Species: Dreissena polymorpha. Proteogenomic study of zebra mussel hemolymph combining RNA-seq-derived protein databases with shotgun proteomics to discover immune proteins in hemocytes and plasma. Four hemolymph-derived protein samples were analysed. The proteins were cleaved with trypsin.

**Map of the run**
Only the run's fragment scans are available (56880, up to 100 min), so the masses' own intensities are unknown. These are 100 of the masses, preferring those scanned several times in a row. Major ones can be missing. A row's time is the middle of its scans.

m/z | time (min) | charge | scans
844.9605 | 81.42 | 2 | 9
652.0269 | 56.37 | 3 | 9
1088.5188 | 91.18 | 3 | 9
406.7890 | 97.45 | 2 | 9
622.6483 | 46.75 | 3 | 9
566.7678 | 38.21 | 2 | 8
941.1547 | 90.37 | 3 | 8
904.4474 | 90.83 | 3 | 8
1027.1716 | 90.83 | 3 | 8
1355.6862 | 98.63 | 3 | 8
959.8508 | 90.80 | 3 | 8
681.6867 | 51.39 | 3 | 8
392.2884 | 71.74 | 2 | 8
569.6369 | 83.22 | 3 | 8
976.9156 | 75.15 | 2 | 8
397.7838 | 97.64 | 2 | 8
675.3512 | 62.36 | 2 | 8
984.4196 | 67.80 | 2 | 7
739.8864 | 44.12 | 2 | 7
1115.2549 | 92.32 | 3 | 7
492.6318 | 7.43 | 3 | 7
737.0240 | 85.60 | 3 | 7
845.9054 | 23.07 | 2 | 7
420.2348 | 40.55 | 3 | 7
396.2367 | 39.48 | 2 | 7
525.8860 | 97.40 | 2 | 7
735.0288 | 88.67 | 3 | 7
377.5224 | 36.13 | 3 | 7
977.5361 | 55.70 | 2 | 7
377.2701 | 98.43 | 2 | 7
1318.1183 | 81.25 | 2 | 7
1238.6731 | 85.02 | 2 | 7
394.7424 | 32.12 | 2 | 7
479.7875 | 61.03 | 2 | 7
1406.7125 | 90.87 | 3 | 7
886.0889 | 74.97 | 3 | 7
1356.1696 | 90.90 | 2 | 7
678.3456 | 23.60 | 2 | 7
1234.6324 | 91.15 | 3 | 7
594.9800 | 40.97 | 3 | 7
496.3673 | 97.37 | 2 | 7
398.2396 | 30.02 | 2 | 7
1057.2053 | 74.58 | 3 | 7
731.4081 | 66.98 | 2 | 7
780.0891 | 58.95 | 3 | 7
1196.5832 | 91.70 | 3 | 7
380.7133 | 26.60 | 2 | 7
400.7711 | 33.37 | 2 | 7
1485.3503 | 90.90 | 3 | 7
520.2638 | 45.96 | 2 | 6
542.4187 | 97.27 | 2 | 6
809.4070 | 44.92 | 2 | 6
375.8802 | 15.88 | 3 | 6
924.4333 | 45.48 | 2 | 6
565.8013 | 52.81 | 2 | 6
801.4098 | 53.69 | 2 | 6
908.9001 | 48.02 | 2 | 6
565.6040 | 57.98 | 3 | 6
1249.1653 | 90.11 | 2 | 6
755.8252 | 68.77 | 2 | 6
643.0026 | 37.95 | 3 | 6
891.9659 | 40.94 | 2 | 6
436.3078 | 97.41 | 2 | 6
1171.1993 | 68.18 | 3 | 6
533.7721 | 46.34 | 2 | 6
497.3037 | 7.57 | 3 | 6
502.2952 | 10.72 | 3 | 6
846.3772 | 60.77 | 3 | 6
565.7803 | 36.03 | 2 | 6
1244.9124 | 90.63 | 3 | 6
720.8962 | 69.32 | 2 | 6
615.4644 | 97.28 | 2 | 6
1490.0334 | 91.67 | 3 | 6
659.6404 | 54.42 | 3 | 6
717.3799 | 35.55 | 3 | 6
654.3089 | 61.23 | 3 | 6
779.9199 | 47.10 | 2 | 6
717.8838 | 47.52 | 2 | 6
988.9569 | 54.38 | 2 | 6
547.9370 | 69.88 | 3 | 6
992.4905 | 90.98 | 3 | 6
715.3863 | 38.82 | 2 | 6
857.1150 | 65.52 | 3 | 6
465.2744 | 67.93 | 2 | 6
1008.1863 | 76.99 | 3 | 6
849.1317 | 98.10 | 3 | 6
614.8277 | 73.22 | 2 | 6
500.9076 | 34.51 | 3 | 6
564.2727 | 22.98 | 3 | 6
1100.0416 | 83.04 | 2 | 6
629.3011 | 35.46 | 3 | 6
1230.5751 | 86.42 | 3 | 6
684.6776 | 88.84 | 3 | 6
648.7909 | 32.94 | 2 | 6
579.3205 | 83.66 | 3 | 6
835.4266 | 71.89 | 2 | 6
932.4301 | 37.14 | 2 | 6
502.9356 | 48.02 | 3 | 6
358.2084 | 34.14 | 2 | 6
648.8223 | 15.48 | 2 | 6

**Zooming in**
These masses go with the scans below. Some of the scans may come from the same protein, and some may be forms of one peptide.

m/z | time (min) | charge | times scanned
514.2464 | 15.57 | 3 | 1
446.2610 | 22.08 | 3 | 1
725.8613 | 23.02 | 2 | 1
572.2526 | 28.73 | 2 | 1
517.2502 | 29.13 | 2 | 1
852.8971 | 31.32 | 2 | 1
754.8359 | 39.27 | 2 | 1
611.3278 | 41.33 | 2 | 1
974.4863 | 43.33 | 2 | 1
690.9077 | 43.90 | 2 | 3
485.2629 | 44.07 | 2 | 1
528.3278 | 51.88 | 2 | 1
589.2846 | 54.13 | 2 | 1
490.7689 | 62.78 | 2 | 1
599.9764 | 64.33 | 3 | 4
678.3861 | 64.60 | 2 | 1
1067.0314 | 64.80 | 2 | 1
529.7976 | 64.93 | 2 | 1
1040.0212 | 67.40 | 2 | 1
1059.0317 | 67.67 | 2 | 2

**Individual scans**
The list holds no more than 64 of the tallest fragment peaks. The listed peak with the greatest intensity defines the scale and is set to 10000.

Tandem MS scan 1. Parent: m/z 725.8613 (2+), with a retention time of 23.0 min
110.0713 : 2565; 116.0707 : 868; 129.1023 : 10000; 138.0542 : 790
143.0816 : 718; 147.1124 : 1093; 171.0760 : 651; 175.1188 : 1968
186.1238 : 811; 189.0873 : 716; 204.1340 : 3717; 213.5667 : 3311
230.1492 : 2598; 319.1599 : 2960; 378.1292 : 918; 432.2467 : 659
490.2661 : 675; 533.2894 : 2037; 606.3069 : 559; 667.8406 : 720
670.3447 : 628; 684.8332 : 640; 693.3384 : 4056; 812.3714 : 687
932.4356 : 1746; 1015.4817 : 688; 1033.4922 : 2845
Fragment assignments: 147.11 (y1), 204.13 (y2), 319.16 (y3), 432.25 (y4), 533.29 (y5), 670.34 (y6), 932.44 (y8), 1033.49 (y9), 189.09 (b2), 129.10 (y1-H2O), 186.12 (y2-H2O), 1015.48 (y9-H2O), 171.08 (b2-H2O), 230.15 (internal TK), 110.07 (H immonium)
ID: STTKTDFHTLDGK, probability 99%
From: Serpin domain-containing protein (DPMN_055935, A0A9D4HR26)

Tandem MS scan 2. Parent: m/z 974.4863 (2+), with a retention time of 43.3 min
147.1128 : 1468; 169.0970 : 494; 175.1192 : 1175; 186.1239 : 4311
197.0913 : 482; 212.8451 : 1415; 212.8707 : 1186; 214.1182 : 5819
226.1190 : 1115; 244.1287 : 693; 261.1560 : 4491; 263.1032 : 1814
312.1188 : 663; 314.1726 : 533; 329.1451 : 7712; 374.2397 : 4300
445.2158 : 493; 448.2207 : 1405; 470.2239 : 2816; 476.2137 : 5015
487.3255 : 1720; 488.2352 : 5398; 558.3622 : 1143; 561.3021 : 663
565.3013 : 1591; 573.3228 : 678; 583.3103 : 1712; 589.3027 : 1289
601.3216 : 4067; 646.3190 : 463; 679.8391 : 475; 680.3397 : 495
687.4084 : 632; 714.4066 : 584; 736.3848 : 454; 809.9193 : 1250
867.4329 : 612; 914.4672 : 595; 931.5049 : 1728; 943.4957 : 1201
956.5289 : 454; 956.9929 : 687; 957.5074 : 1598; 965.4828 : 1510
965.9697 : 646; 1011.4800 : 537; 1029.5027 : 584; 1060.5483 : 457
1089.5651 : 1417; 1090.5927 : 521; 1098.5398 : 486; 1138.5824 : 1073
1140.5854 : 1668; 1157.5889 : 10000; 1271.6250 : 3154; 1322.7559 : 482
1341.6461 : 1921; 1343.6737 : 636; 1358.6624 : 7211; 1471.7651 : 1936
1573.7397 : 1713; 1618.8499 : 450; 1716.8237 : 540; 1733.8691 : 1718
Fragment assignments: 147.11 (y1), 261.16 (y2), 374.24 (y3), 931.50 (y8), 1060.55 (y9), 1157.59 (y10), 1271.63 (y11), 1358.66 (y12), 679.84 (y12^2), 1471.77 (y13), 736.38 (y13^2), 1618.85 (y14), 809.92 (y14^2), 1733.87 (y15), 867.43 (y15^2), 214.12 (b2), 329.15 (b3), 476.21 (b4), 589.30 (b5), 1573.74 (b14), 244.13 (y2-NH3), 914.47 (y8-NH3), 1140.59 (y10-NH3), 1341.65 (y12-NH3), 1716.82 (y15-NH3), 197.09 (b2-NH3), 312.12 (b3-NH3), 186.12 (a2), 448.22 (a4), 561.30 (a5), 965.48 (precursor-NH3^2), 263.10 (internal DF), 680.34 (y12^2 M+1)
ID: NVDFISNPEGSRQEINK via the M+1 peak, probability 99%
From: Serpin domain-containing protein (DPMN_055935, A0A9D4HR26)

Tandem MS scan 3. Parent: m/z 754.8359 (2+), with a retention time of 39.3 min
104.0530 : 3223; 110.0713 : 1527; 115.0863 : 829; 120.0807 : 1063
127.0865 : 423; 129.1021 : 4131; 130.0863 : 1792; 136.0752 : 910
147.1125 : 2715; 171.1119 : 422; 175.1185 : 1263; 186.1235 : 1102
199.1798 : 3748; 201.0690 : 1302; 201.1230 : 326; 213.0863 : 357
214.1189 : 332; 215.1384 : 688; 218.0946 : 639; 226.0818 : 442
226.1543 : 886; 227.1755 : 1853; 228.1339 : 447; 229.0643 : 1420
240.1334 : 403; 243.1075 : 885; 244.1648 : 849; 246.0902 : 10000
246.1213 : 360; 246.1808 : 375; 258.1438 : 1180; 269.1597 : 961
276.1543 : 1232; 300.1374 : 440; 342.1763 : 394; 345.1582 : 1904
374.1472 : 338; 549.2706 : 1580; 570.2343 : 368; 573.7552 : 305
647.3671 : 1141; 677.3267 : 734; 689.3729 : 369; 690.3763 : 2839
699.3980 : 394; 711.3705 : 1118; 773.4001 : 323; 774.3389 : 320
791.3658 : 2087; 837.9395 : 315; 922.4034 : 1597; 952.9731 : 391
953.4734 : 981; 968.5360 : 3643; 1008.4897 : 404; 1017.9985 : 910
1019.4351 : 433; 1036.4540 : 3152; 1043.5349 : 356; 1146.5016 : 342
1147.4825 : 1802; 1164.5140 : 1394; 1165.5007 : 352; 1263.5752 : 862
Fragment assignments: 147.11 (y1), 276.15 (y2), 549.27 (y4), 677.33 (y5), 791.37 (y6), 922.40 (y7), 1036.45 (y8), 1164.51 (y9), 1263.58 (y10), 246.09 (b2), 345.16 (b3), 129.10 (y1-H2O), 130.09 (y1-NH3), 258.14 (y2-H2O), 774.34 (y6-NH3), 1019.44 (y8-NH3), 1146.50 (y9-H2O), 1147.48 (y9-NH3), 573.76 (y9-H2O^2), 229.06 (b2-NH3), 570.23 (b5-NH3), 218.09 (a2), 186.12 (internal NV-CO), 214.12 (internal NV), 228.13 (internal VQ), 243.11 (internal QN), 342.18 (internal NVQ), 374.15 (internal QNM), 104.05 (M immonium)
ID: MNVQNMNQC(+57.02)IEK, probability 99%
From: a variant or close relative of Serpin domain-containing protein (DPMN_055935, A0A9D4HR26)

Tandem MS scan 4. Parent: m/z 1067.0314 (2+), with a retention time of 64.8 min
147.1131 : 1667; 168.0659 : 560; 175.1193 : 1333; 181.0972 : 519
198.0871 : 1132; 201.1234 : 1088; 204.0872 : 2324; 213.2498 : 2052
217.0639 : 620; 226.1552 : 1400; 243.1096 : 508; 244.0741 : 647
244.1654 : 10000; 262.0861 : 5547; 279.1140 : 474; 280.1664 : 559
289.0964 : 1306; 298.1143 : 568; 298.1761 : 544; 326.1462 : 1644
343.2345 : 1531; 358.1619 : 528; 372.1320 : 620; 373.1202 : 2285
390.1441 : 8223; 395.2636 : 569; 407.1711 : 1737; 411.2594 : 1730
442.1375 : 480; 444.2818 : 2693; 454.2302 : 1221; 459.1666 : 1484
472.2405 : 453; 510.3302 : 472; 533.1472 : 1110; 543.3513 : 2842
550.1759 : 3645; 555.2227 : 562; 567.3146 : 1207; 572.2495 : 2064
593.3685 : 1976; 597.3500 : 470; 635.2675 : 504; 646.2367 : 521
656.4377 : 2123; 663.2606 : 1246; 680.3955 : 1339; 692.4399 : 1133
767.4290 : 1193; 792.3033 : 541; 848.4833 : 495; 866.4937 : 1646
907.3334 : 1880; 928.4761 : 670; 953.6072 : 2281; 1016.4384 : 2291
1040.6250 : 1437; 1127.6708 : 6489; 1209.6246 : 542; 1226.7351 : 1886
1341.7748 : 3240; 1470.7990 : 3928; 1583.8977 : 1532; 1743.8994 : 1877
Fragment assignments: 147.11 (y1), 244.17 (y2), 343.23 (y3), 444.28 (y4), 543.35 (y5), 656.44 (y6), 953.61 (y9), 1040.63 (y10), 1127.67 (y11), 1226.74 (y12), 1341.77 (y13), 1470.80 (y14), 1583.90 (y15), 262.09 (b2), 390.14 (b3), 550.18 (b4), 663.26 (b5), 792.30 (b6), 907.33 (b7), 226.16 (y2-H2O), 198.09 (b2-CH4SO), 244.07 (b2-H2O), 326.15 (b3-CH4SO), 372.13 (b3-H2O), 373.12 (b3-NH3), 533.15 (b4-NH3), 646.24 (b5-NH3), 635.27 (a5), 201.12 (internal TV), 243.11 (internal NQ), 280.17 (internal PTV-H2O), 289.10 (internal QC(+57.02)), 298.18 (internal PTV), 358.16 (internal IED), 411.26 (internal PTVI), 510.33 (internal PTVIV)
ID: M(+15.99)NQC(+57.02)IEDVSSPTVIVTVPK, probability 99%
From: Serpin domain-containing protein (DPMN_055935, A0A9D4HR26)

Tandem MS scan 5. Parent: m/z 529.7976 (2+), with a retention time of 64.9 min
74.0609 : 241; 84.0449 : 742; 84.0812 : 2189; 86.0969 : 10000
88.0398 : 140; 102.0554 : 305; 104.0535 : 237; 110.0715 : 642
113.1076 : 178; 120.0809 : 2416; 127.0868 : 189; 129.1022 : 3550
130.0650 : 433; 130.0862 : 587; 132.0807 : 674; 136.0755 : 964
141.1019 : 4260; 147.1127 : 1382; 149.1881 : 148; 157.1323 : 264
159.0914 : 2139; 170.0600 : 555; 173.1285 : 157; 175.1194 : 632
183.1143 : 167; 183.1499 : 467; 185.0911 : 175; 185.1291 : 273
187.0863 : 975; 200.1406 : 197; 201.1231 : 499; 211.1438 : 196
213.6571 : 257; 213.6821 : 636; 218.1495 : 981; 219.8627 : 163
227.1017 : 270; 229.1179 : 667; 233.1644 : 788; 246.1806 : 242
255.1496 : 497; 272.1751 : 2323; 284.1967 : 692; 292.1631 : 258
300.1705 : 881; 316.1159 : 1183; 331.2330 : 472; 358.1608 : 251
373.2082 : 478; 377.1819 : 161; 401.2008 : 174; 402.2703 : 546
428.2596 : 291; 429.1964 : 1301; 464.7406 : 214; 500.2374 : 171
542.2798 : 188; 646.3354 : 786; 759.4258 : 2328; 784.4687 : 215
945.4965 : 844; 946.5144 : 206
Fragment assignments: 147.11 (y1), 218.15 (y2), 331.23 (y3), 402.27 (y4), 646.34 (y6), 759.43 (y7), 945.50 (y8), 300.17 (b2), 129.10 (y1-H2O), 130.09 (y1-NH3), 200.14 (y2-H2O), 201.12 (y2-NH3), 464.74 (y8-NH3^2), 272.18 (a2), 157.13 (internal AI-CO), 185.13 (internal AI), 229.12 (internal LD), 316.12 (internal DEA), 358.16 (internal LDE), 429.20 (internal LDEA), 84.04 (E-H2O immonium), 84.08 (K-NH3 immonium), 86.10 (L/I immonium), 88.04 (D immonium), 102.06 (E immonium), 159.09 (W immonium)
ID: IWLDEAIAK, probability 99%
From: FAD-binding domain-containing protein (DPMN_015641, A0A9D4NE13)

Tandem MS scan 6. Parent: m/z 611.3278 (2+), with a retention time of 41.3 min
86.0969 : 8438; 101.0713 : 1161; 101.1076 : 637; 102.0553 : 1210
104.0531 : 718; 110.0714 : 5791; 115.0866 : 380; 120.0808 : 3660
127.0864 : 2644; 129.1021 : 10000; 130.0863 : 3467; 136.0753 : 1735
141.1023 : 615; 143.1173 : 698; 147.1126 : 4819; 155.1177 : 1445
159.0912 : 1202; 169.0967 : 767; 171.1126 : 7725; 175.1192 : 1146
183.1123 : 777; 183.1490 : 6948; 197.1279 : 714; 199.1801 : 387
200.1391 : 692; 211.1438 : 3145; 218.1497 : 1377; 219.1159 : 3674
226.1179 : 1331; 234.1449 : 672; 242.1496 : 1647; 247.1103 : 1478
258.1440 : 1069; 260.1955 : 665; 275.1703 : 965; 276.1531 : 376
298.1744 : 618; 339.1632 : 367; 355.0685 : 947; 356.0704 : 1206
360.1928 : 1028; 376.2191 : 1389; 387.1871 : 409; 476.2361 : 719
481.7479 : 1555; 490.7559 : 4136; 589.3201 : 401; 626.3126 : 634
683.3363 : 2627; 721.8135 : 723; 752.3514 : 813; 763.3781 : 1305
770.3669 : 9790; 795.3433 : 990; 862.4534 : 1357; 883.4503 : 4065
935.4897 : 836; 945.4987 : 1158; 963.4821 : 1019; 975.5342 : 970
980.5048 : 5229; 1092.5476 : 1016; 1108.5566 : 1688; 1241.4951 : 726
Fragment assignments: 147.11 (y1), 218.15 (y2), 275.17 (y3), 376.22 (y4), 626.31 (y6), 683.34 (y7), 770.37 (y8), 883.45 (y9), 980.50 (y10), 490.76 (y10^2), 1108.56 (y12), 171.11 (b2), 242.15 (b3), 129.10 (y1-H2O), 130.09 (y1-NH3), 200.14 (y2-H2O), 258.14 (y3-NH3), 752.35 (y8-H2O), 963.48 (y10-NH3), 481.75 (y10-H2O^2), 143.12 (a2), 141.10 (internal AP-CO), 169.10 (internal AP), 183.15 (internal PL-CO), 211.14 (internal PL), 226.12 (internal GAP), 298.17 (internal PLS), 86.10 (L/I immonium), 101.11 (K immonium), 136.08 (Y immonium)
ID: IGAPLSGSYTGAK, probability 99%
From: Dehydrogenase/reductase SDR family member 7 (DPMN_101897, A0A9D4LLX1)

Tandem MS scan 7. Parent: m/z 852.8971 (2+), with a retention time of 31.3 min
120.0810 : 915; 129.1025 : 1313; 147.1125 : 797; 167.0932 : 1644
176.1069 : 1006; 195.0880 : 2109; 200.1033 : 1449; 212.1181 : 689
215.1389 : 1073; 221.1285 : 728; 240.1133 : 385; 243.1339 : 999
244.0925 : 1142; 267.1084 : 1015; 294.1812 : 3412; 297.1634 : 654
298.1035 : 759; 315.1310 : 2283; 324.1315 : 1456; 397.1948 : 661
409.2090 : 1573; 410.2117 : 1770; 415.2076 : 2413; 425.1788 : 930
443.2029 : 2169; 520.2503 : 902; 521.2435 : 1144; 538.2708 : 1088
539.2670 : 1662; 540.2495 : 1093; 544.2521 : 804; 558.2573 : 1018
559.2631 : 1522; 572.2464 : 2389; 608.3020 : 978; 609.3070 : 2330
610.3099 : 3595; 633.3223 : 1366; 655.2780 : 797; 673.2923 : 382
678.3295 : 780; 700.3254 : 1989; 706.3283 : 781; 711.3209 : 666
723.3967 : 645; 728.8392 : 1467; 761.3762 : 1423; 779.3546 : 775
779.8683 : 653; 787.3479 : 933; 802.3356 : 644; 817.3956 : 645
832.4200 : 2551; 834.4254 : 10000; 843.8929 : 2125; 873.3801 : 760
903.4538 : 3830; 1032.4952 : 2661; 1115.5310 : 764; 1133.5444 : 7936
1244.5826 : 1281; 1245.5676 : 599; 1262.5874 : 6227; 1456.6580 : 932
Fragment assignments: 633.32 (y5), 761.38 (y6), 832.42 (y7), 903.45 (y8), 1032.50 (y9), 1133.54 (y10), 1262.59 (y11), 700.33 (y12^2), 1456.66 (y13), 728.84 (y13^2), 779.35 (y14^2), 443.20 (b4), 572.25 (b5), 673.29 (b6), 802.34 (b7), 873.38 (b8), 787.35 (b14^2), 243.13 (y2-H2O), 1115.53 (y10-H2O), 1244.58 (y11-H2O), 1245.57 (y11-NH3), 655.28 (b6-H2O), 221.13 (a2), 415.21 (a4), 544.25 (a5), 843.89 (precursor-H2O^2), 167.09 (internal GH-CO), 195.09 (internal GH), 200.10 (internal AQ), 267.11 (internal HE), 324.13 (internal GHE), 425.18 (internal TGHE), 120.08 (F immonium)
ID: FTGHETEAAQTRDEL, probability 99%
From: Serpin domain-containing protein (DPMN_055935, A0A9D4HR26)

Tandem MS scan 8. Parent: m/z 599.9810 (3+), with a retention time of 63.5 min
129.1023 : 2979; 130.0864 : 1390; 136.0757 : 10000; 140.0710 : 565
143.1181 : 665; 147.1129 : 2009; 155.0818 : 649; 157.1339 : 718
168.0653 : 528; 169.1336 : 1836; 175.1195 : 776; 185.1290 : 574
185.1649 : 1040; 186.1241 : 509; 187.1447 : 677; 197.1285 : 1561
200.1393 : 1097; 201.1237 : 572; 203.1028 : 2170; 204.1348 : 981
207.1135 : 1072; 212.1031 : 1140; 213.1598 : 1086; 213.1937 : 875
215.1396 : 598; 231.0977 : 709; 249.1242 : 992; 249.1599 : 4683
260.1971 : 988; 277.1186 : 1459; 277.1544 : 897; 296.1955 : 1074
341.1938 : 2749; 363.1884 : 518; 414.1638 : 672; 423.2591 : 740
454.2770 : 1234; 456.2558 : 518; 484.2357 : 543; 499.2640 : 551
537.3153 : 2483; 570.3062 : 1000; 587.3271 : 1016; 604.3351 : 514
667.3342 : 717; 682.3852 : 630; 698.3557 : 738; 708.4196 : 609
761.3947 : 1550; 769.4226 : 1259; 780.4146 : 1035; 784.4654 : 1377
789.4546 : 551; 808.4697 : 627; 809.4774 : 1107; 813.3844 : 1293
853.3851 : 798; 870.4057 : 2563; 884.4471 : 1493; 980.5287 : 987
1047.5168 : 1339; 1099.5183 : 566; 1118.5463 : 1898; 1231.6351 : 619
Fragment assignments: 147.11 (y1), 260.20 (y2), 423.26 (y3), 667.33 (y5), 780.41 (y6), 980.53 (y8), 761.39 (y13^2), 277.15 (b2), 129.10 (y1-H2O), 130.09 (y1-NH3), 249.16 (a2), 414.16 (internal PNSD), 136.08 (Y immonium)
ID: LYPNSDKSILEDYIK, probability 99%
From: Serpin domain-containing protein (DPMN_055935, A0A9D4HR26)

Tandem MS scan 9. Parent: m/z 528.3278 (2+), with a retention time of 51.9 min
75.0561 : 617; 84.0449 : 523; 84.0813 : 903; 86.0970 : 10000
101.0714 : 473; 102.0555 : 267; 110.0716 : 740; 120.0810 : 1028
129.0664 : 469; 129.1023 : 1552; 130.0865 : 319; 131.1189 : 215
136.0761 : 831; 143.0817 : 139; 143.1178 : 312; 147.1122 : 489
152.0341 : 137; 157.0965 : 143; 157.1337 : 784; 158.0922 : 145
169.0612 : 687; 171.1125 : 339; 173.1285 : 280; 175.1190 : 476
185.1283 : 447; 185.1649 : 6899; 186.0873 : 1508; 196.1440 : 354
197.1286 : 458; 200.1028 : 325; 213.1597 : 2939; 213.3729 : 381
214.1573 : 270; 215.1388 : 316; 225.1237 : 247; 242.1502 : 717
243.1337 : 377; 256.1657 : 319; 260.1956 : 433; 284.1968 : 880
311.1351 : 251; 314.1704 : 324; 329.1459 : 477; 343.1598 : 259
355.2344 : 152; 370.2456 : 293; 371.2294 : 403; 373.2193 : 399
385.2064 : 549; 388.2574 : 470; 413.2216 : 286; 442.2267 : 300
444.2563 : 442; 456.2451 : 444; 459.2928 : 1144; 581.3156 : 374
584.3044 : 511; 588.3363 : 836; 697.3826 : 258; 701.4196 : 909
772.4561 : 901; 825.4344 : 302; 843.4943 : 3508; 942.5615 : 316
Fragment assignments: 147.11 (y1), 260.20 (y2), 388.26 (y3), 459.29 (y4), 588.34 (y5), 701.42 (y6), 772.46 (y7), 843.49 (y8), 942.56 (y9), 213.16 (b2), 284.20 (b3), 355.23 (b4), 129.10 (y1-H2O), 130.09 (y1-NH3), 370.25 (y3-H2O), 371.23 (y3-NH3), 185.16 (a2), 143.08 (internal AA), 143.12 (internal VA-CO), 157.13 (internal AI-CO), 171.11 (internal VA), 185.13 (internal AI), 200.10 (internal AQ), 215.14 (internal IE-CO), 225.12 (internal IE-H2O), 242.15 (internal QL), 243.13 (internal IE), 256.17 (internal AAI), 311.14 (internal EAQ-H2O), 314.17 (internal AIE), 329.15 (internal EAQ), 385.21 (internal AAIE), 442.23 (internal IEAQ), 84.04 (E-H2O immonium), 84.08 (K-NH3 immonium), 86.10 (L/I immonium), 101.07 (Q immonium), 102.06 (E immonium)
ID: IVAAIEAQLK, probability 99%
From: Selenoprotein W (DPMN_071657, A0A9D4BVY1)

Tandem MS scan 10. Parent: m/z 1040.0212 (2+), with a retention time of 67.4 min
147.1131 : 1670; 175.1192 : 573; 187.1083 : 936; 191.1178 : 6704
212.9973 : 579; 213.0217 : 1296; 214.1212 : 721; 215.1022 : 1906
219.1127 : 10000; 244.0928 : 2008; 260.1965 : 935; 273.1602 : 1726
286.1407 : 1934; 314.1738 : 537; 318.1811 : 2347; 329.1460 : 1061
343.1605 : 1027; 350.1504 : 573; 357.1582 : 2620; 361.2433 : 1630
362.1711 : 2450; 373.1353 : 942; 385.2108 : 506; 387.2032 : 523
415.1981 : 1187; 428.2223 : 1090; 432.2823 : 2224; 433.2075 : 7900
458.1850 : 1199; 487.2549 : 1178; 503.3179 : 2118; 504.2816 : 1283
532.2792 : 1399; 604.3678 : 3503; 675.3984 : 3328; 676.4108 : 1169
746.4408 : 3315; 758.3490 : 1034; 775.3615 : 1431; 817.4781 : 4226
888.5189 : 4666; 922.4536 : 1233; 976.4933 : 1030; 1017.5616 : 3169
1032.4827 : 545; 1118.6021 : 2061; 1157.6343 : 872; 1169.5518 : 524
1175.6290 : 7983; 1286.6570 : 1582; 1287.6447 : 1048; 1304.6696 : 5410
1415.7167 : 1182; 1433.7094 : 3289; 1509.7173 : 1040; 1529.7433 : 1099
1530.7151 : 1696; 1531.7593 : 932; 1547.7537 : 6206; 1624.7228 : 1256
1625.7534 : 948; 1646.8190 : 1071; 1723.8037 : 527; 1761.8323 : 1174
Fragment assignments: 147.11 (y1), 260.20 (y2), 361.24 (y3), 432.28 (y4), 503.32 (y5), 604.37 (y6), 675.40 (y7), 746.44 (y8), 817.48 (y9), 888.52 (y10), 1017.56 (y11), 1118.60 (y12), 1175.63 (y13), 1304.67 (y14), 1433.71 (y15), 1547.75 (y16), 1646.82 (y17), 1761.83 (y18), 219.11 (b2), 318.18 (b3), 433.21 (b4), 532.28 (b5), 775.36 (b7), 1286.66 (y14-H2O), 1287.64 (y14-NH3), 1415.72 (y15-H2O), 1529.74 (y16-H2O), 1530.72 (y16-NH3), 922.45 (y19-NH3^2), 415.20 (b4-H2O), 191.12 (a2), 504.28 (a5), 187.11 (internal VD-CO), 215.10 (internal VD), 244.09 (internal NE), 329.15 (internal DVN), 343.16 (internal VNE), 362.17 (internal FVD), 373.14 (internal NEE), 458.19 (internal DVNE)
ID: AFVDVNEEGTEAAAATAATIK, probability 99%
From: a variant or close relative of Serpin domain-containing protein (DPMN_055935, A0A9D4HR26)

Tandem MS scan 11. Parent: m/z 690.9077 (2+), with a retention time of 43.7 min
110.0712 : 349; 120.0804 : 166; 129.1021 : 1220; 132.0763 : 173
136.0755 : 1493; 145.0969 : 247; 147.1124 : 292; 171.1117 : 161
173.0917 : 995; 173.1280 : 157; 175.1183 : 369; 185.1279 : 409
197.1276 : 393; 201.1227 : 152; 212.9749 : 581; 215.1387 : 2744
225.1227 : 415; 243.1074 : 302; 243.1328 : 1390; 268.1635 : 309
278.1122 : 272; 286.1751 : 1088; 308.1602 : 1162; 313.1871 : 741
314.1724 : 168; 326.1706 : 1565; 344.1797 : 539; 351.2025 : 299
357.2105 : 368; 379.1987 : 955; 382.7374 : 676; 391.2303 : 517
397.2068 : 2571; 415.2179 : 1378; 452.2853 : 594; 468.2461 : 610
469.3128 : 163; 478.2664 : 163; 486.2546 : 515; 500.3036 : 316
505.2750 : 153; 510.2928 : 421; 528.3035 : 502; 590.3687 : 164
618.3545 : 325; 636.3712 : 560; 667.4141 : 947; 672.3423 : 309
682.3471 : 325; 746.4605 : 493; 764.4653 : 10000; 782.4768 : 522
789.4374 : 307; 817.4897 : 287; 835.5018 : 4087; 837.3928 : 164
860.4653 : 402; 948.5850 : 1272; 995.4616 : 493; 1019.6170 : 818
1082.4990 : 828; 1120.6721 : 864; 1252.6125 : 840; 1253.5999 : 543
Fragment assignments: none
ID: no confident match

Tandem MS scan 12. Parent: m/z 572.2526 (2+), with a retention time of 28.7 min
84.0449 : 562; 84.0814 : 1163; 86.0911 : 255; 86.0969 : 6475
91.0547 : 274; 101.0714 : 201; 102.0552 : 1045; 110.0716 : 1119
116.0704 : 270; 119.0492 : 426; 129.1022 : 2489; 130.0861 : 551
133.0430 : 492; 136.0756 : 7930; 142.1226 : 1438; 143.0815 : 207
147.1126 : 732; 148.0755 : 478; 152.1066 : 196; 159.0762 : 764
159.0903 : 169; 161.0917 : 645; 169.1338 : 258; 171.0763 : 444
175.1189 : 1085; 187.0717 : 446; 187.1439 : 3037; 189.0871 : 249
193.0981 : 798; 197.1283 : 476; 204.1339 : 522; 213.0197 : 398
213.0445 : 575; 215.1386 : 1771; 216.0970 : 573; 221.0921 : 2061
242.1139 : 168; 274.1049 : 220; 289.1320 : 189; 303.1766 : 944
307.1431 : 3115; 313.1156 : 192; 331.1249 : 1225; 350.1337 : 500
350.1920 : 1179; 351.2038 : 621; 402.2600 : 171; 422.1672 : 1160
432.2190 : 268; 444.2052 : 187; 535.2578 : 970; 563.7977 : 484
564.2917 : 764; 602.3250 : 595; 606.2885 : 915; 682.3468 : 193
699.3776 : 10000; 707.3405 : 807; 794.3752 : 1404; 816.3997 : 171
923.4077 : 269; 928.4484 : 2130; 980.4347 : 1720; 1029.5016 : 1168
Fragment assignments: 147.11 (y1), 307.14 (y2), 422.17 (y3), 535.26 (y4), 606.29 (y5), 707.34 (y6), 794.38 (y7), 923.41 (y8), 980.43 (y9), 221.09 (b2), 350.13 (b3), 129.10 (y1-H2O), 130.09 (y1-NH3), 289.13 (y2-H2O), 193.10 (a2), 159.08 (internal GE-CO), 161.09 (internal ST-CO), 171.08 (internal ST-H2O), 187.07 (internal GE), 189.09 (internal ST), 274.10 (internal GES), 84.04 (E-H2O immonium), 84.08 (K-NH3 immonium), 86.10 (L/I immonium), 102.06 (E immonium), 133.04 (C(cam) immonium), 136.08 (Y immonium)
ID: YGESTALDC(+57.02)K, probability 99%
From: a variant or close relative of Serpin domain-containing protein (DPMN_055935, A0A9D4HR26)

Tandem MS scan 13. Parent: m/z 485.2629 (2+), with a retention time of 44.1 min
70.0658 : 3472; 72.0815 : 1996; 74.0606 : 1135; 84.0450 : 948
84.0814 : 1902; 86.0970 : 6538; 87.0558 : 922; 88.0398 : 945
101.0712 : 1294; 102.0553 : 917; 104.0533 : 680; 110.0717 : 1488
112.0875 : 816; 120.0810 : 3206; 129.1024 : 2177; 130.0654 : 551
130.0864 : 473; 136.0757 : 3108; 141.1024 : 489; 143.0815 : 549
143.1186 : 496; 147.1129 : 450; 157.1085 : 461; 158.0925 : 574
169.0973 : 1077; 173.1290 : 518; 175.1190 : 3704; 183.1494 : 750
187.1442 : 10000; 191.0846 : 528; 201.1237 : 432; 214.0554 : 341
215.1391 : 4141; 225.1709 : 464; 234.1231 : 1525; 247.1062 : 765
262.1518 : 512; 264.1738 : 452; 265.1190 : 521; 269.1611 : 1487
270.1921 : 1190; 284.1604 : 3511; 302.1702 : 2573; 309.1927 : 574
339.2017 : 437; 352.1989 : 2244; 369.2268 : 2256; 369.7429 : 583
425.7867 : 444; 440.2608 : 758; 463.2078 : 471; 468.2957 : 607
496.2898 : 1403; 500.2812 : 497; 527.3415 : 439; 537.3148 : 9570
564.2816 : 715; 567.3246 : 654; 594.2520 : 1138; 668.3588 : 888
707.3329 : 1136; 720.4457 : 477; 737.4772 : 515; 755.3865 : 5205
Fragment assignments: 175.12 (y1), 369.23 (y3), 440.26 (y4), 537.31 (y5), 269.16 (y5^2), 668.36 (y6), 755.39 (y7), 215.14 (b2), 302.17 (b3), 157.11 (y1-H2O), 158.09 (y1-NH3), 352.20 (y3-NH3), 284.16 (b3-H2O), 74.06 (a1), 187.14 (a2), 141.10 (internal PA-CO), 169.10 (internal PA), 173.13 (internal LS-CO), 201.12 (internal LS), 70.07 (P immonium), 86.10 (L/I immonium), 104.05 (M immonium), 112.09 (R-NH3 immonium)
ID: TLSMPAPPR, probability 99%
From: a variant or close relative of Serpin domain-containing protein (DPMN_055935, A0A9D4HR26)

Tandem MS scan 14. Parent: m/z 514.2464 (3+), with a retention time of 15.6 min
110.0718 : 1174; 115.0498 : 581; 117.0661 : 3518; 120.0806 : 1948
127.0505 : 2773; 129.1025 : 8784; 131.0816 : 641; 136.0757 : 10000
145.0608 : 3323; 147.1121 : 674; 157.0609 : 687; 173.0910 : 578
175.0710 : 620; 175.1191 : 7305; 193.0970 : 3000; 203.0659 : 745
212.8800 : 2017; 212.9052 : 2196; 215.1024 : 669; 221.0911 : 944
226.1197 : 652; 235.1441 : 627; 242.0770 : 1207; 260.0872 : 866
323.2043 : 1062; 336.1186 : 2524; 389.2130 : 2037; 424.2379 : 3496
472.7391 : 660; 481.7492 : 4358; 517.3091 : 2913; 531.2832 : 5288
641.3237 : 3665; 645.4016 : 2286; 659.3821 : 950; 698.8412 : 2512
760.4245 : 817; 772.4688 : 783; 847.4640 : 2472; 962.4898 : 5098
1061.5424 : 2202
Fragment assignments: 175.12 (y1), 389.21 (y3), 517.31 (y4), 645.40 (y5), 323.20 (y5^2), 760.42 (y6), 847.46 (y7), 424.24 (y7^2), 962.49 (y8), 481.75 (y8^2), 531.28 (y9^2), 641.32 (y11^2), 698.84 (y12^2), 145.06 (b2), 260.09 (b3), 472.74 (y8-H2O^2), 127.05 (b2-H2O), 242.08 (b3-H2O), 117.07 (a2), 175.07 (internal SD-CO), 193.10 (internal GY-CO), 203.07 (internal SD), 215.10 (internal VD), 221.09 (internal GY), 336.12 (internal DGY), 136.08 (Y immonium)
ID: GSDGYVDSDKKVDR, probability 99%
From: Selenoprotein W (DPMN_071657, A0A9D4BVY1)

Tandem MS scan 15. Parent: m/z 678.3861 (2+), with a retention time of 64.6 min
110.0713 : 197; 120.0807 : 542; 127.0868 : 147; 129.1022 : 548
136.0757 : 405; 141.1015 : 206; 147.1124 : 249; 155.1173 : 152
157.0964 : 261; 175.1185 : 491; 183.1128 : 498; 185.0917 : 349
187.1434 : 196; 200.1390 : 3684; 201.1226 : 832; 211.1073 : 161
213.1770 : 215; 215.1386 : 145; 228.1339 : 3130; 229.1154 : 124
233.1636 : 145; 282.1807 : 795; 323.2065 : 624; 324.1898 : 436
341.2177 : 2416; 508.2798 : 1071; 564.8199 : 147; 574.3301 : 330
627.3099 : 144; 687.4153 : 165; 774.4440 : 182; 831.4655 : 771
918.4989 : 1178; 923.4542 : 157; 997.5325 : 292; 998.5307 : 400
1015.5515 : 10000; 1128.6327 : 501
Fragment assignments: 175.12 (y1), 574.33 (y5), 687.42 (y6), 774.44 (y7), 831.47 (y8), 918.50 (y9), 1015.55 (y10), 508.28 (y10^2), 1128.63 (y11), 564.82 (y11^2), 228.13 (b2), 341.22 (b3), 997.53 (y10-H2O), 998.53 (y10-NH3), 211.11 (b2-NH3), 323.21 (b3-H2O), 324.19 (b3-NH3), 200.14 (a2), 157.10 (internal PS-CO), 183.11 (internal SI-H2O), 185.09 (internal PS), 187.14 (internal LT-CO), 201.12 (internal SI), 215.14 (internal LT)
ID: NLLPSGSINALTR, probability 99%
From: Serpin domain-containing protein (DPMN_055935, A0A9D4HR26)

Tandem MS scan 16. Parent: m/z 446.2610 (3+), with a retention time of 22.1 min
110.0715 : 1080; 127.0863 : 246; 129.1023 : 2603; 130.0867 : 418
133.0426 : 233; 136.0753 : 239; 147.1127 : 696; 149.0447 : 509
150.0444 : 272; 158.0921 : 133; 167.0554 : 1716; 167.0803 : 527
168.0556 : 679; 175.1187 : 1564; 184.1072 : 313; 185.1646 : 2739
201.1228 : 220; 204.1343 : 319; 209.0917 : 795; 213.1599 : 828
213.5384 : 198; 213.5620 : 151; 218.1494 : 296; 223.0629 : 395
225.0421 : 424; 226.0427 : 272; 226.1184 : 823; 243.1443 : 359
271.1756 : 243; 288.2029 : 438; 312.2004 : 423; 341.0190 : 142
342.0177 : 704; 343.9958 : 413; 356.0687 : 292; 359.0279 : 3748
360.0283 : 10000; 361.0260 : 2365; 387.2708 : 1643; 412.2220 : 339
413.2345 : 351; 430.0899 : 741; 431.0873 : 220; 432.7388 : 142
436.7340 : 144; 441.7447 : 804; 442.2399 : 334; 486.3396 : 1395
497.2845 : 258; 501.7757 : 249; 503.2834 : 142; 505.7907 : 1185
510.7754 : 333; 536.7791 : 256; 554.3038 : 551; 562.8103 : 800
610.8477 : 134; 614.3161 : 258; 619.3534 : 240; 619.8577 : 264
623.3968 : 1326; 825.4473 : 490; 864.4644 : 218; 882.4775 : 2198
Fragment assignments: 175.12 (y1), 288.20 (y2), 387.27 (y3), 486.34 (y4), 623.40 (y5), 312.20 (y5^2), 825.45 (y7), 413.23 (y7^2), 882.48 (y8), 441.74 (y8^2), 505.79 (y9^2), 562.81 (y10^2), 619.35 (y11^2), 213.16 (b2), 158.09 (y1-NH3), 271.18 (y2-NH3), 864.46 (y8-H2O), 432.74 (y8-H2O^2), 554.30 (y10-NH3^2), 185.16 (a2), 110.07 (H immonium), 619.86 (y11^2 M+1)
ID: VLNKGSDHVVLR, probability 99%
From: Serpin domain-containing protein (DPMN_055935, A0A9D4HR26)

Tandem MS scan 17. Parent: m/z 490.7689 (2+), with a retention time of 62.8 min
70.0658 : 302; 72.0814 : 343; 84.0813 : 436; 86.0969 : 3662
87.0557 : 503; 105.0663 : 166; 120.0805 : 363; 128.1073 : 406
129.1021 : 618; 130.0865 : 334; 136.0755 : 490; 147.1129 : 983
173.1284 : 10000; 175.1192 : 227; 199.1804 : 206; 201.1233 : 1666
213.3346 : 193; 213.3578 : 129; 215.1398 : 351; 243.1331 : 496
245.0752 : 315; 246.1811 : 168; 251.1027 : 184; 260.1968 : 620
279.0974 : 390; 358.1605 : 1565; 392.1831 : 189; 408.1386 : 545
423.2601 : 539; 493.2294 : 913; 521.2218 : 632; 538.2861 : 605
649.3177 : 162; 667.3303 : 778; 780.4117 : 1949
Against scan 8, the neutral mass is about 817.40 Da lighter. Recurring here: that scan's y1, y2, y3, y5 and y6.
Fragment assignments: 147.11 (y1), 260.20 (y2), 423.26 (y3), 538.29 (y4), 667.33 (y5), 780.41 (y6), 201.12 (b2), 129.10 (y1-H2O), 130.09 (y1-NH3), 649.32 (y5-H2O), 173.13 (a2), 215.14 (internal LE-CO), 243.13 (internal LE), 245.08 (internal ED), 251.10 (internal DY-CO), 279.10 (internal DY), 358.16 (internal LED), 392.18 (internal DYI), 408.14 (internal EDY), 521.22 (internal LEDY), 84.08 (K-NH3 immonium), 86.10 (L/I immonium), 136.08 (Y immonium)
ID: SILEDYIK, probability 95%
From: Serpin domain-containing protein (DPMN_055935, A0A9D4HR26)

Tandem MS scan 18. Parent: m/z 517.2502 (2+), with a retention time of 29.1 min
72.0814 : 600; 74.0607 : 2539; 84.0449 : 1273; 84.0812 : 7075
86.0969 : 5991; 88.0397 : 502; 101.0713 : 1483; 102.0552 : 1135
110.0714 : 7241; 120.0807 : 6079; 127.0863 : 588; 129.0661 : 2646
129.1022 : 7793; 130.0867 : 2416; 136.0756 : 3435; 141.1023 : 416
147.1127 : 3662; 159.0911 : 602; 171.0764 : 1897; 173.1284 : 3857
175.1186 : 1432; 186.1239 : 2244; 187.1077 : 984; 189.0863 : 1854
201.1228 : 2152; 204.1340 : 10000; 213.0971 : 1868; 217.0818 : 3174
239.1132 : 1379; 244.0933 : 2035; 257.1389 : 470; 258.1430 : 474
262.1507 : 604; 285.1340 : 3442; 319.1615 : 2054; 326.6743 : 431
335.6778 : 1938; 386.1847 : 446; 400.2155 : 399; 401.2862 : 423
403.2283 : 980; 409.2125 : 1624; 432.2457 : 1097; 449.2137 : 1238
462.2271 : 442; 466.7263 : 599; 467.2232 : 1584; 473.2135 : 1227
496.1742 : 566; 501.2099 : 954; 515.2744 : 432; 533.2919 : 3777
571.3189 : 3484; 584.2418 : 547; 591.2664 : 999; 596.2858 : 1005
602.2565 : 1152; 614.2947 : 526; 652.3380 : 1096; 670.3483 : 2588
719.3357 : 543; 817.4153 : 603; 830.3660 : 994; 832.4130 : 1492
Compared with scan 1, the neutral mass is about 417.22 Da lighter. The peaks in common include that scan's y1, y2, y3, y4, y5 and y6.
Fragment assignments: 147.11 (y1), 204.13 (y2), 319.16 (y3), 432.25 (y4), 533.29 (y5), 670.35 (y6), 335.68 (y6^2), 817.42 (y7), 409.21 (y7^2), 466.73 (y8^2), 217.08 (b2), 501.21 (b4), 602.26 (b5), 830.37 (b7), 129.10 (y1-H2O), 130.09 (y1-NH3), 186.12 (y2-H2O), 187.11 (y2-NH3), 258.14 (y5-H2O^2), 652.34 (y6-H2O), 326.67 (y6-H2O^2), 584.24 (b5-H2O), 74.06 (a1), 189.09 (a2), 473.21 (a4), 239.11 (internal HT), 257.14 (internal FH-CO), 285.13 (internal FH), 386.18 (internal FHT), 467.22 (internal HTLD), 84.08 (K-NH3 immonium), 86.10 (L/I immonium), 88.04 (D immonium), 110.07 (H immonium), 120.08 (F immonium)
ID: TDFHTLDGK, probability 99%
From: Serpin domain-containing protein (DPMN_055935, A0A9D4HR26)

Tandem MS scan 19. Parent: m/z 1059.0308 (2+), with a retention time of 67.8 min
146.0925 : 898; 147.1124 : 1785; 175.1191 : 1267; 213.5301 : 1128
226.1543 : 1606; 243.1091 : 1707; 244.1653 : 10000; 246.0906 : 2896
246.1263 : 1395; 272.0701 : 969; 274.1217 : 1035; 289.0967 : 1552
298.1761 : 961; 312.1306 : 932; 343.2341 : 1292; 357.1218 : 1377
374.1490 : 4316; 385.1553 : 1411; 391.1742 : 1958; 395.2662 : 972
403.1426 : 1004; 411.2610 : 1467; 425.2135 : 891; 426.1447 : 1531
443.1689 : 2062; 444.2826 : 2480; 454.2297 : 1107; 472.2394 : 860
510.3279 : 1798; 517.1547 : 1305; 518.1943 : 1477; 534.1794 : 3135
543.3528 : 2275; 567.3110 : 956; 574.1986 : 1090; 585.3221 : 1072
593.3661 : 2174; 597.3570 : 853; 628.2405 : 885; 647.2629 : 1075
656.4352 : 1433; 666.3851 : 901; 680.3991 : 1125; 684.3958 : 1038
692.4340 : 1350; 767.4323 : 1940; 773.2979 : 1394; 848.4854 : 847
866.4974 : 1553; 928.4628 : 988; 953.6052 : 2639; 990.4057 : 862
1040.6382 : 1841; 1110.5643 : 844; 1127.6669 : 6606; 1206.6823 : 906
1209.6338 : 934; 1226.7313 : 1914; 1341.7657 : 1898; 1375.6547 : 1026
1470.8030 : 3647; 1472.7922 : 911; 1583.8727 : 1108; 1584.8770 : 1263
Compared with scan 4, the neutral mass is about 16.00 Da lighter. The peaks in common include scan 4's y6, y9, y10, y11, y12, y13, y14 and y15. Moved by the same mass: scan 4's b2 to 246.09, b3 to 374.15, b4 to 534.18, b5 to 647.26.
Fragment assignments: 147.11 (y1), 244.17 (y2), 343.23 (y3), 444.28 (y4), 543.35 (y5), 656.44 (y6), 953.61 (y9), 1040.64 (y10), 1127.67 (y11), 1226.73 (y12), 1341.77 (y13), 1470.80 (y14), 1583.87 (y15), 246.09 (b2), 374.15 (b3), 534.18 (b4), 647.26 (b5), 990.41 (b8), 226.15 (y2-H2O), 357.12 (b3-NH3), 517.15 (b4-NH3), 243.11 (internal NQ), 246.13 (internal C(+57.02)I-CO), 274.12 (internal C(+57.02)I), 289.10 (internal QC(+57.02)), 298.18 (internal PTV), 403.14 (internal NQC(+57.02)), 411.26 (internal PTVI), 510.33 (internal PTVIV), 518.19 (internal C(+57.02)IED), 1584.88 (y15 M+1)
ID: MNQC(+57.02)IEDVSSPTVIVTVPK, probability 99%
From: Serpin domain-containing protein (DPMN_055935, A0A9D4HR26)

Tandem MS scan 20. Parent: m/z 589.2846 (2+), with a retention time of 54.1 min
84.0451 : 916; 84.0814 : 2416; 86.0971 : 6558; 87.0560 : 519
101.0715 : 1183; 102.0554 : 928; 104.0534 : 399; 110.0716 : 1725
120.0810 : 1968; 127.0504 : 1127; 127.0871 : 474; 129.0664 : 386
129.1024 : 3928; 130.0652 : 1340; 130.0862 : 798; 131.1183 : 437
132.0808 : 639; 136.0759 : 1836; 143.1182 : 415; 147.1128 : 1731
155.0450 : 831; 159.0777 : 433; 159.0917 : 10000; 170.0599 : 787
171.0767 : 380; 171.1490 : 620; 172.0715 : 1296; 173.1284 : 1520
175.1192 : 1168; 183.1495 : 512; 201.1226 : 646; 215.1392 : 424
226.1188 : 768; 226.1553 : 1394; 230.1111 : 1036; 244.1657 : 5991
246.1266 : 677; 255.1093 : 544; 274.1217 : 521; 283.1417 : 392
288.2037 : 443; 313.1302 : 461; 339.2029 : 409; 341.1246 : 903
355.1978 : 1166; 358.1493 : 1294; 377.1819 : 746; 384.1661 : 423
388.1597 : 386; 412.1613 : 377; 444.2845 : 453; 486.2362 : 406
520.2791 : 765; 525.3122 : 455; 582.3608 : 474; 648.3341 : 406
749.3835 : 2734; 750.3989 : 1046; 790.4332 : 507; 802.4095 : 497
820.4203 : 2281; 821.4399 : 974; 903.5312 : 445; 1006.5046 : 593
Fragment assignments: 147.11 (y1), 244.17 (y2), 520.28 (y4), 648.33 (y5), 749.38 (y6), 820.42 (y7), 1006.50 (y8), 172.07 (b2), 358.15 (b3), 129.10 (y1-H2O), 130.09 (y1-NH3), 226.16 (y2-H2O), 355.20 (y3-H2O), 802.41 (y7-H2O), 155.05 (b2-NH3), 341.12 (b3-NH3), 412.16 (b4-NH3), 377.18 (internal TQF), 84.05 (E-H2O immonium), 84.08 (K-NH3 immonium), 87.06 (N immonium), 101.07 (Q immonium), 102.06 (E immonium), 120.08 (F immonium), 159.09 (W immonium)
ID: GNWATQFEPK, probability 99%
From: Serpin domain-containing protein (DPMN_055935, A0A9D4HR26)

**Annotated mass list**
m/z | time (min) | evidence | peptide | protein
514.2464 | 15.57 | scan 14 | GSDGYVDSDKKVDR | Selenoprotein W (A0A9D4BVY1)
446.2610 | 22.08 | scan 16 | VLNKGSDHVVLR | Serpin domain-containing protein (A0A9D4HR26)
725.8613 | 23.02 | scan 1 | STTKTDFHTLDGK | Serpin domain-containing protein (A0A9D4HR26)
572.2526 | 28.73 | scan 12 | YGESTALDC(+57.02)K | a variant or close relative of Serpin domain-containing protein (A0A9D4HR26)
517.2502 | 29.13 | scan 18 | TDFHTLDGK | Serpin domain-containing protein (A0A9D4HR26)
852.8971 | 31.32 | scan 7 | FTGHETEAAQTRDEL | Serpin domain-containing protein (A0A9D4HR26)
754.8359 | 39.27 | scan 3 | MNVQNMNQC(+57.02)IEK | a variant or close relative of Serpin domain-containing protein (A0A9D4HR26)
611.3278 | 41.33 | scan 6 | IGAPLSGSYTGAK | Dehydrogenase/reductase SDR family member 7 (A0A9D4LLX1)
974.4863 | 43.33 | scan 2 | NVDFISNPEGSRQEINK via the M+1 peak | Serpin domain-containing protein (A0A9D4HR26)
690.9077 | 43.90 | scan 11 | unknown | -
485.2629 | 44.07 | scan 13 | TLSMPAPPR | a variant or close relative of Serpin domain-containing protein (A0A9D4HR26)
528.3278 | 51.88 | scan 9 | IVAAIEAQLK | Selenoprotein W (A0A9D4BVY1)
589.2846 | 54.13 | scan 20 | GNWATQFEPK | Serpin domain-containing protein (A0A9D4HR26)
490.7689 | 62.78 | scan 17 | SILEDYIK | Serpin domain-containing protein (A0A9D4HR26)
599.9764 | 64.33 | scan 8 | LYPNSDKSILEDYIK | Serpin domain-containing protein (A0A9D4HR26)
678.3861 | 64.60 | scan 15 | NLLPSGSINALTR | Serpin domain-containing protein (A0A9D4HR26)
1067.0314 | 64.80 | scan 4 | M(+15.99)NQC(+57.02)IEDVSSPTVIVTVPK | Serpin domain-containing protein (A0A9D4HR26)
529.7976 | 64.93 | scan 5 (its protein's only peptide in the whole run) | IWLDEAIAK | FAD-binding domain-containing protein (A0A9D4NE13) (rests on one peptide)
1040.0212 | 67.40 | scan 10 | AFVDVNEEGTEAAAATAATIK | a variant or close relative of Serpin domain-containing protein (A0A9D4HR26)
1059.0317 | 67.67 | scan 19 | MNQC(+57.02)IEDVSSPTVIVTVPK | Serpin domain-containing protein (A0A9D4HR26)

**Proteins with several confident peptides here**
- Scans 1, 2, 3, 4, 7, 8, 10, 12, 13, 15, 16, 17, 18, 19 and 20: 14 peptides of Serpin domain-containing protein (DPMN_055935, A0A9D4HR26) or of its close relatives.
- Scans 9 and 14: 2 peptides of Selenoprotein W (DPMN_071657, A0A9D4BVY1). These scans cover residues 27-50 of its 50 residues.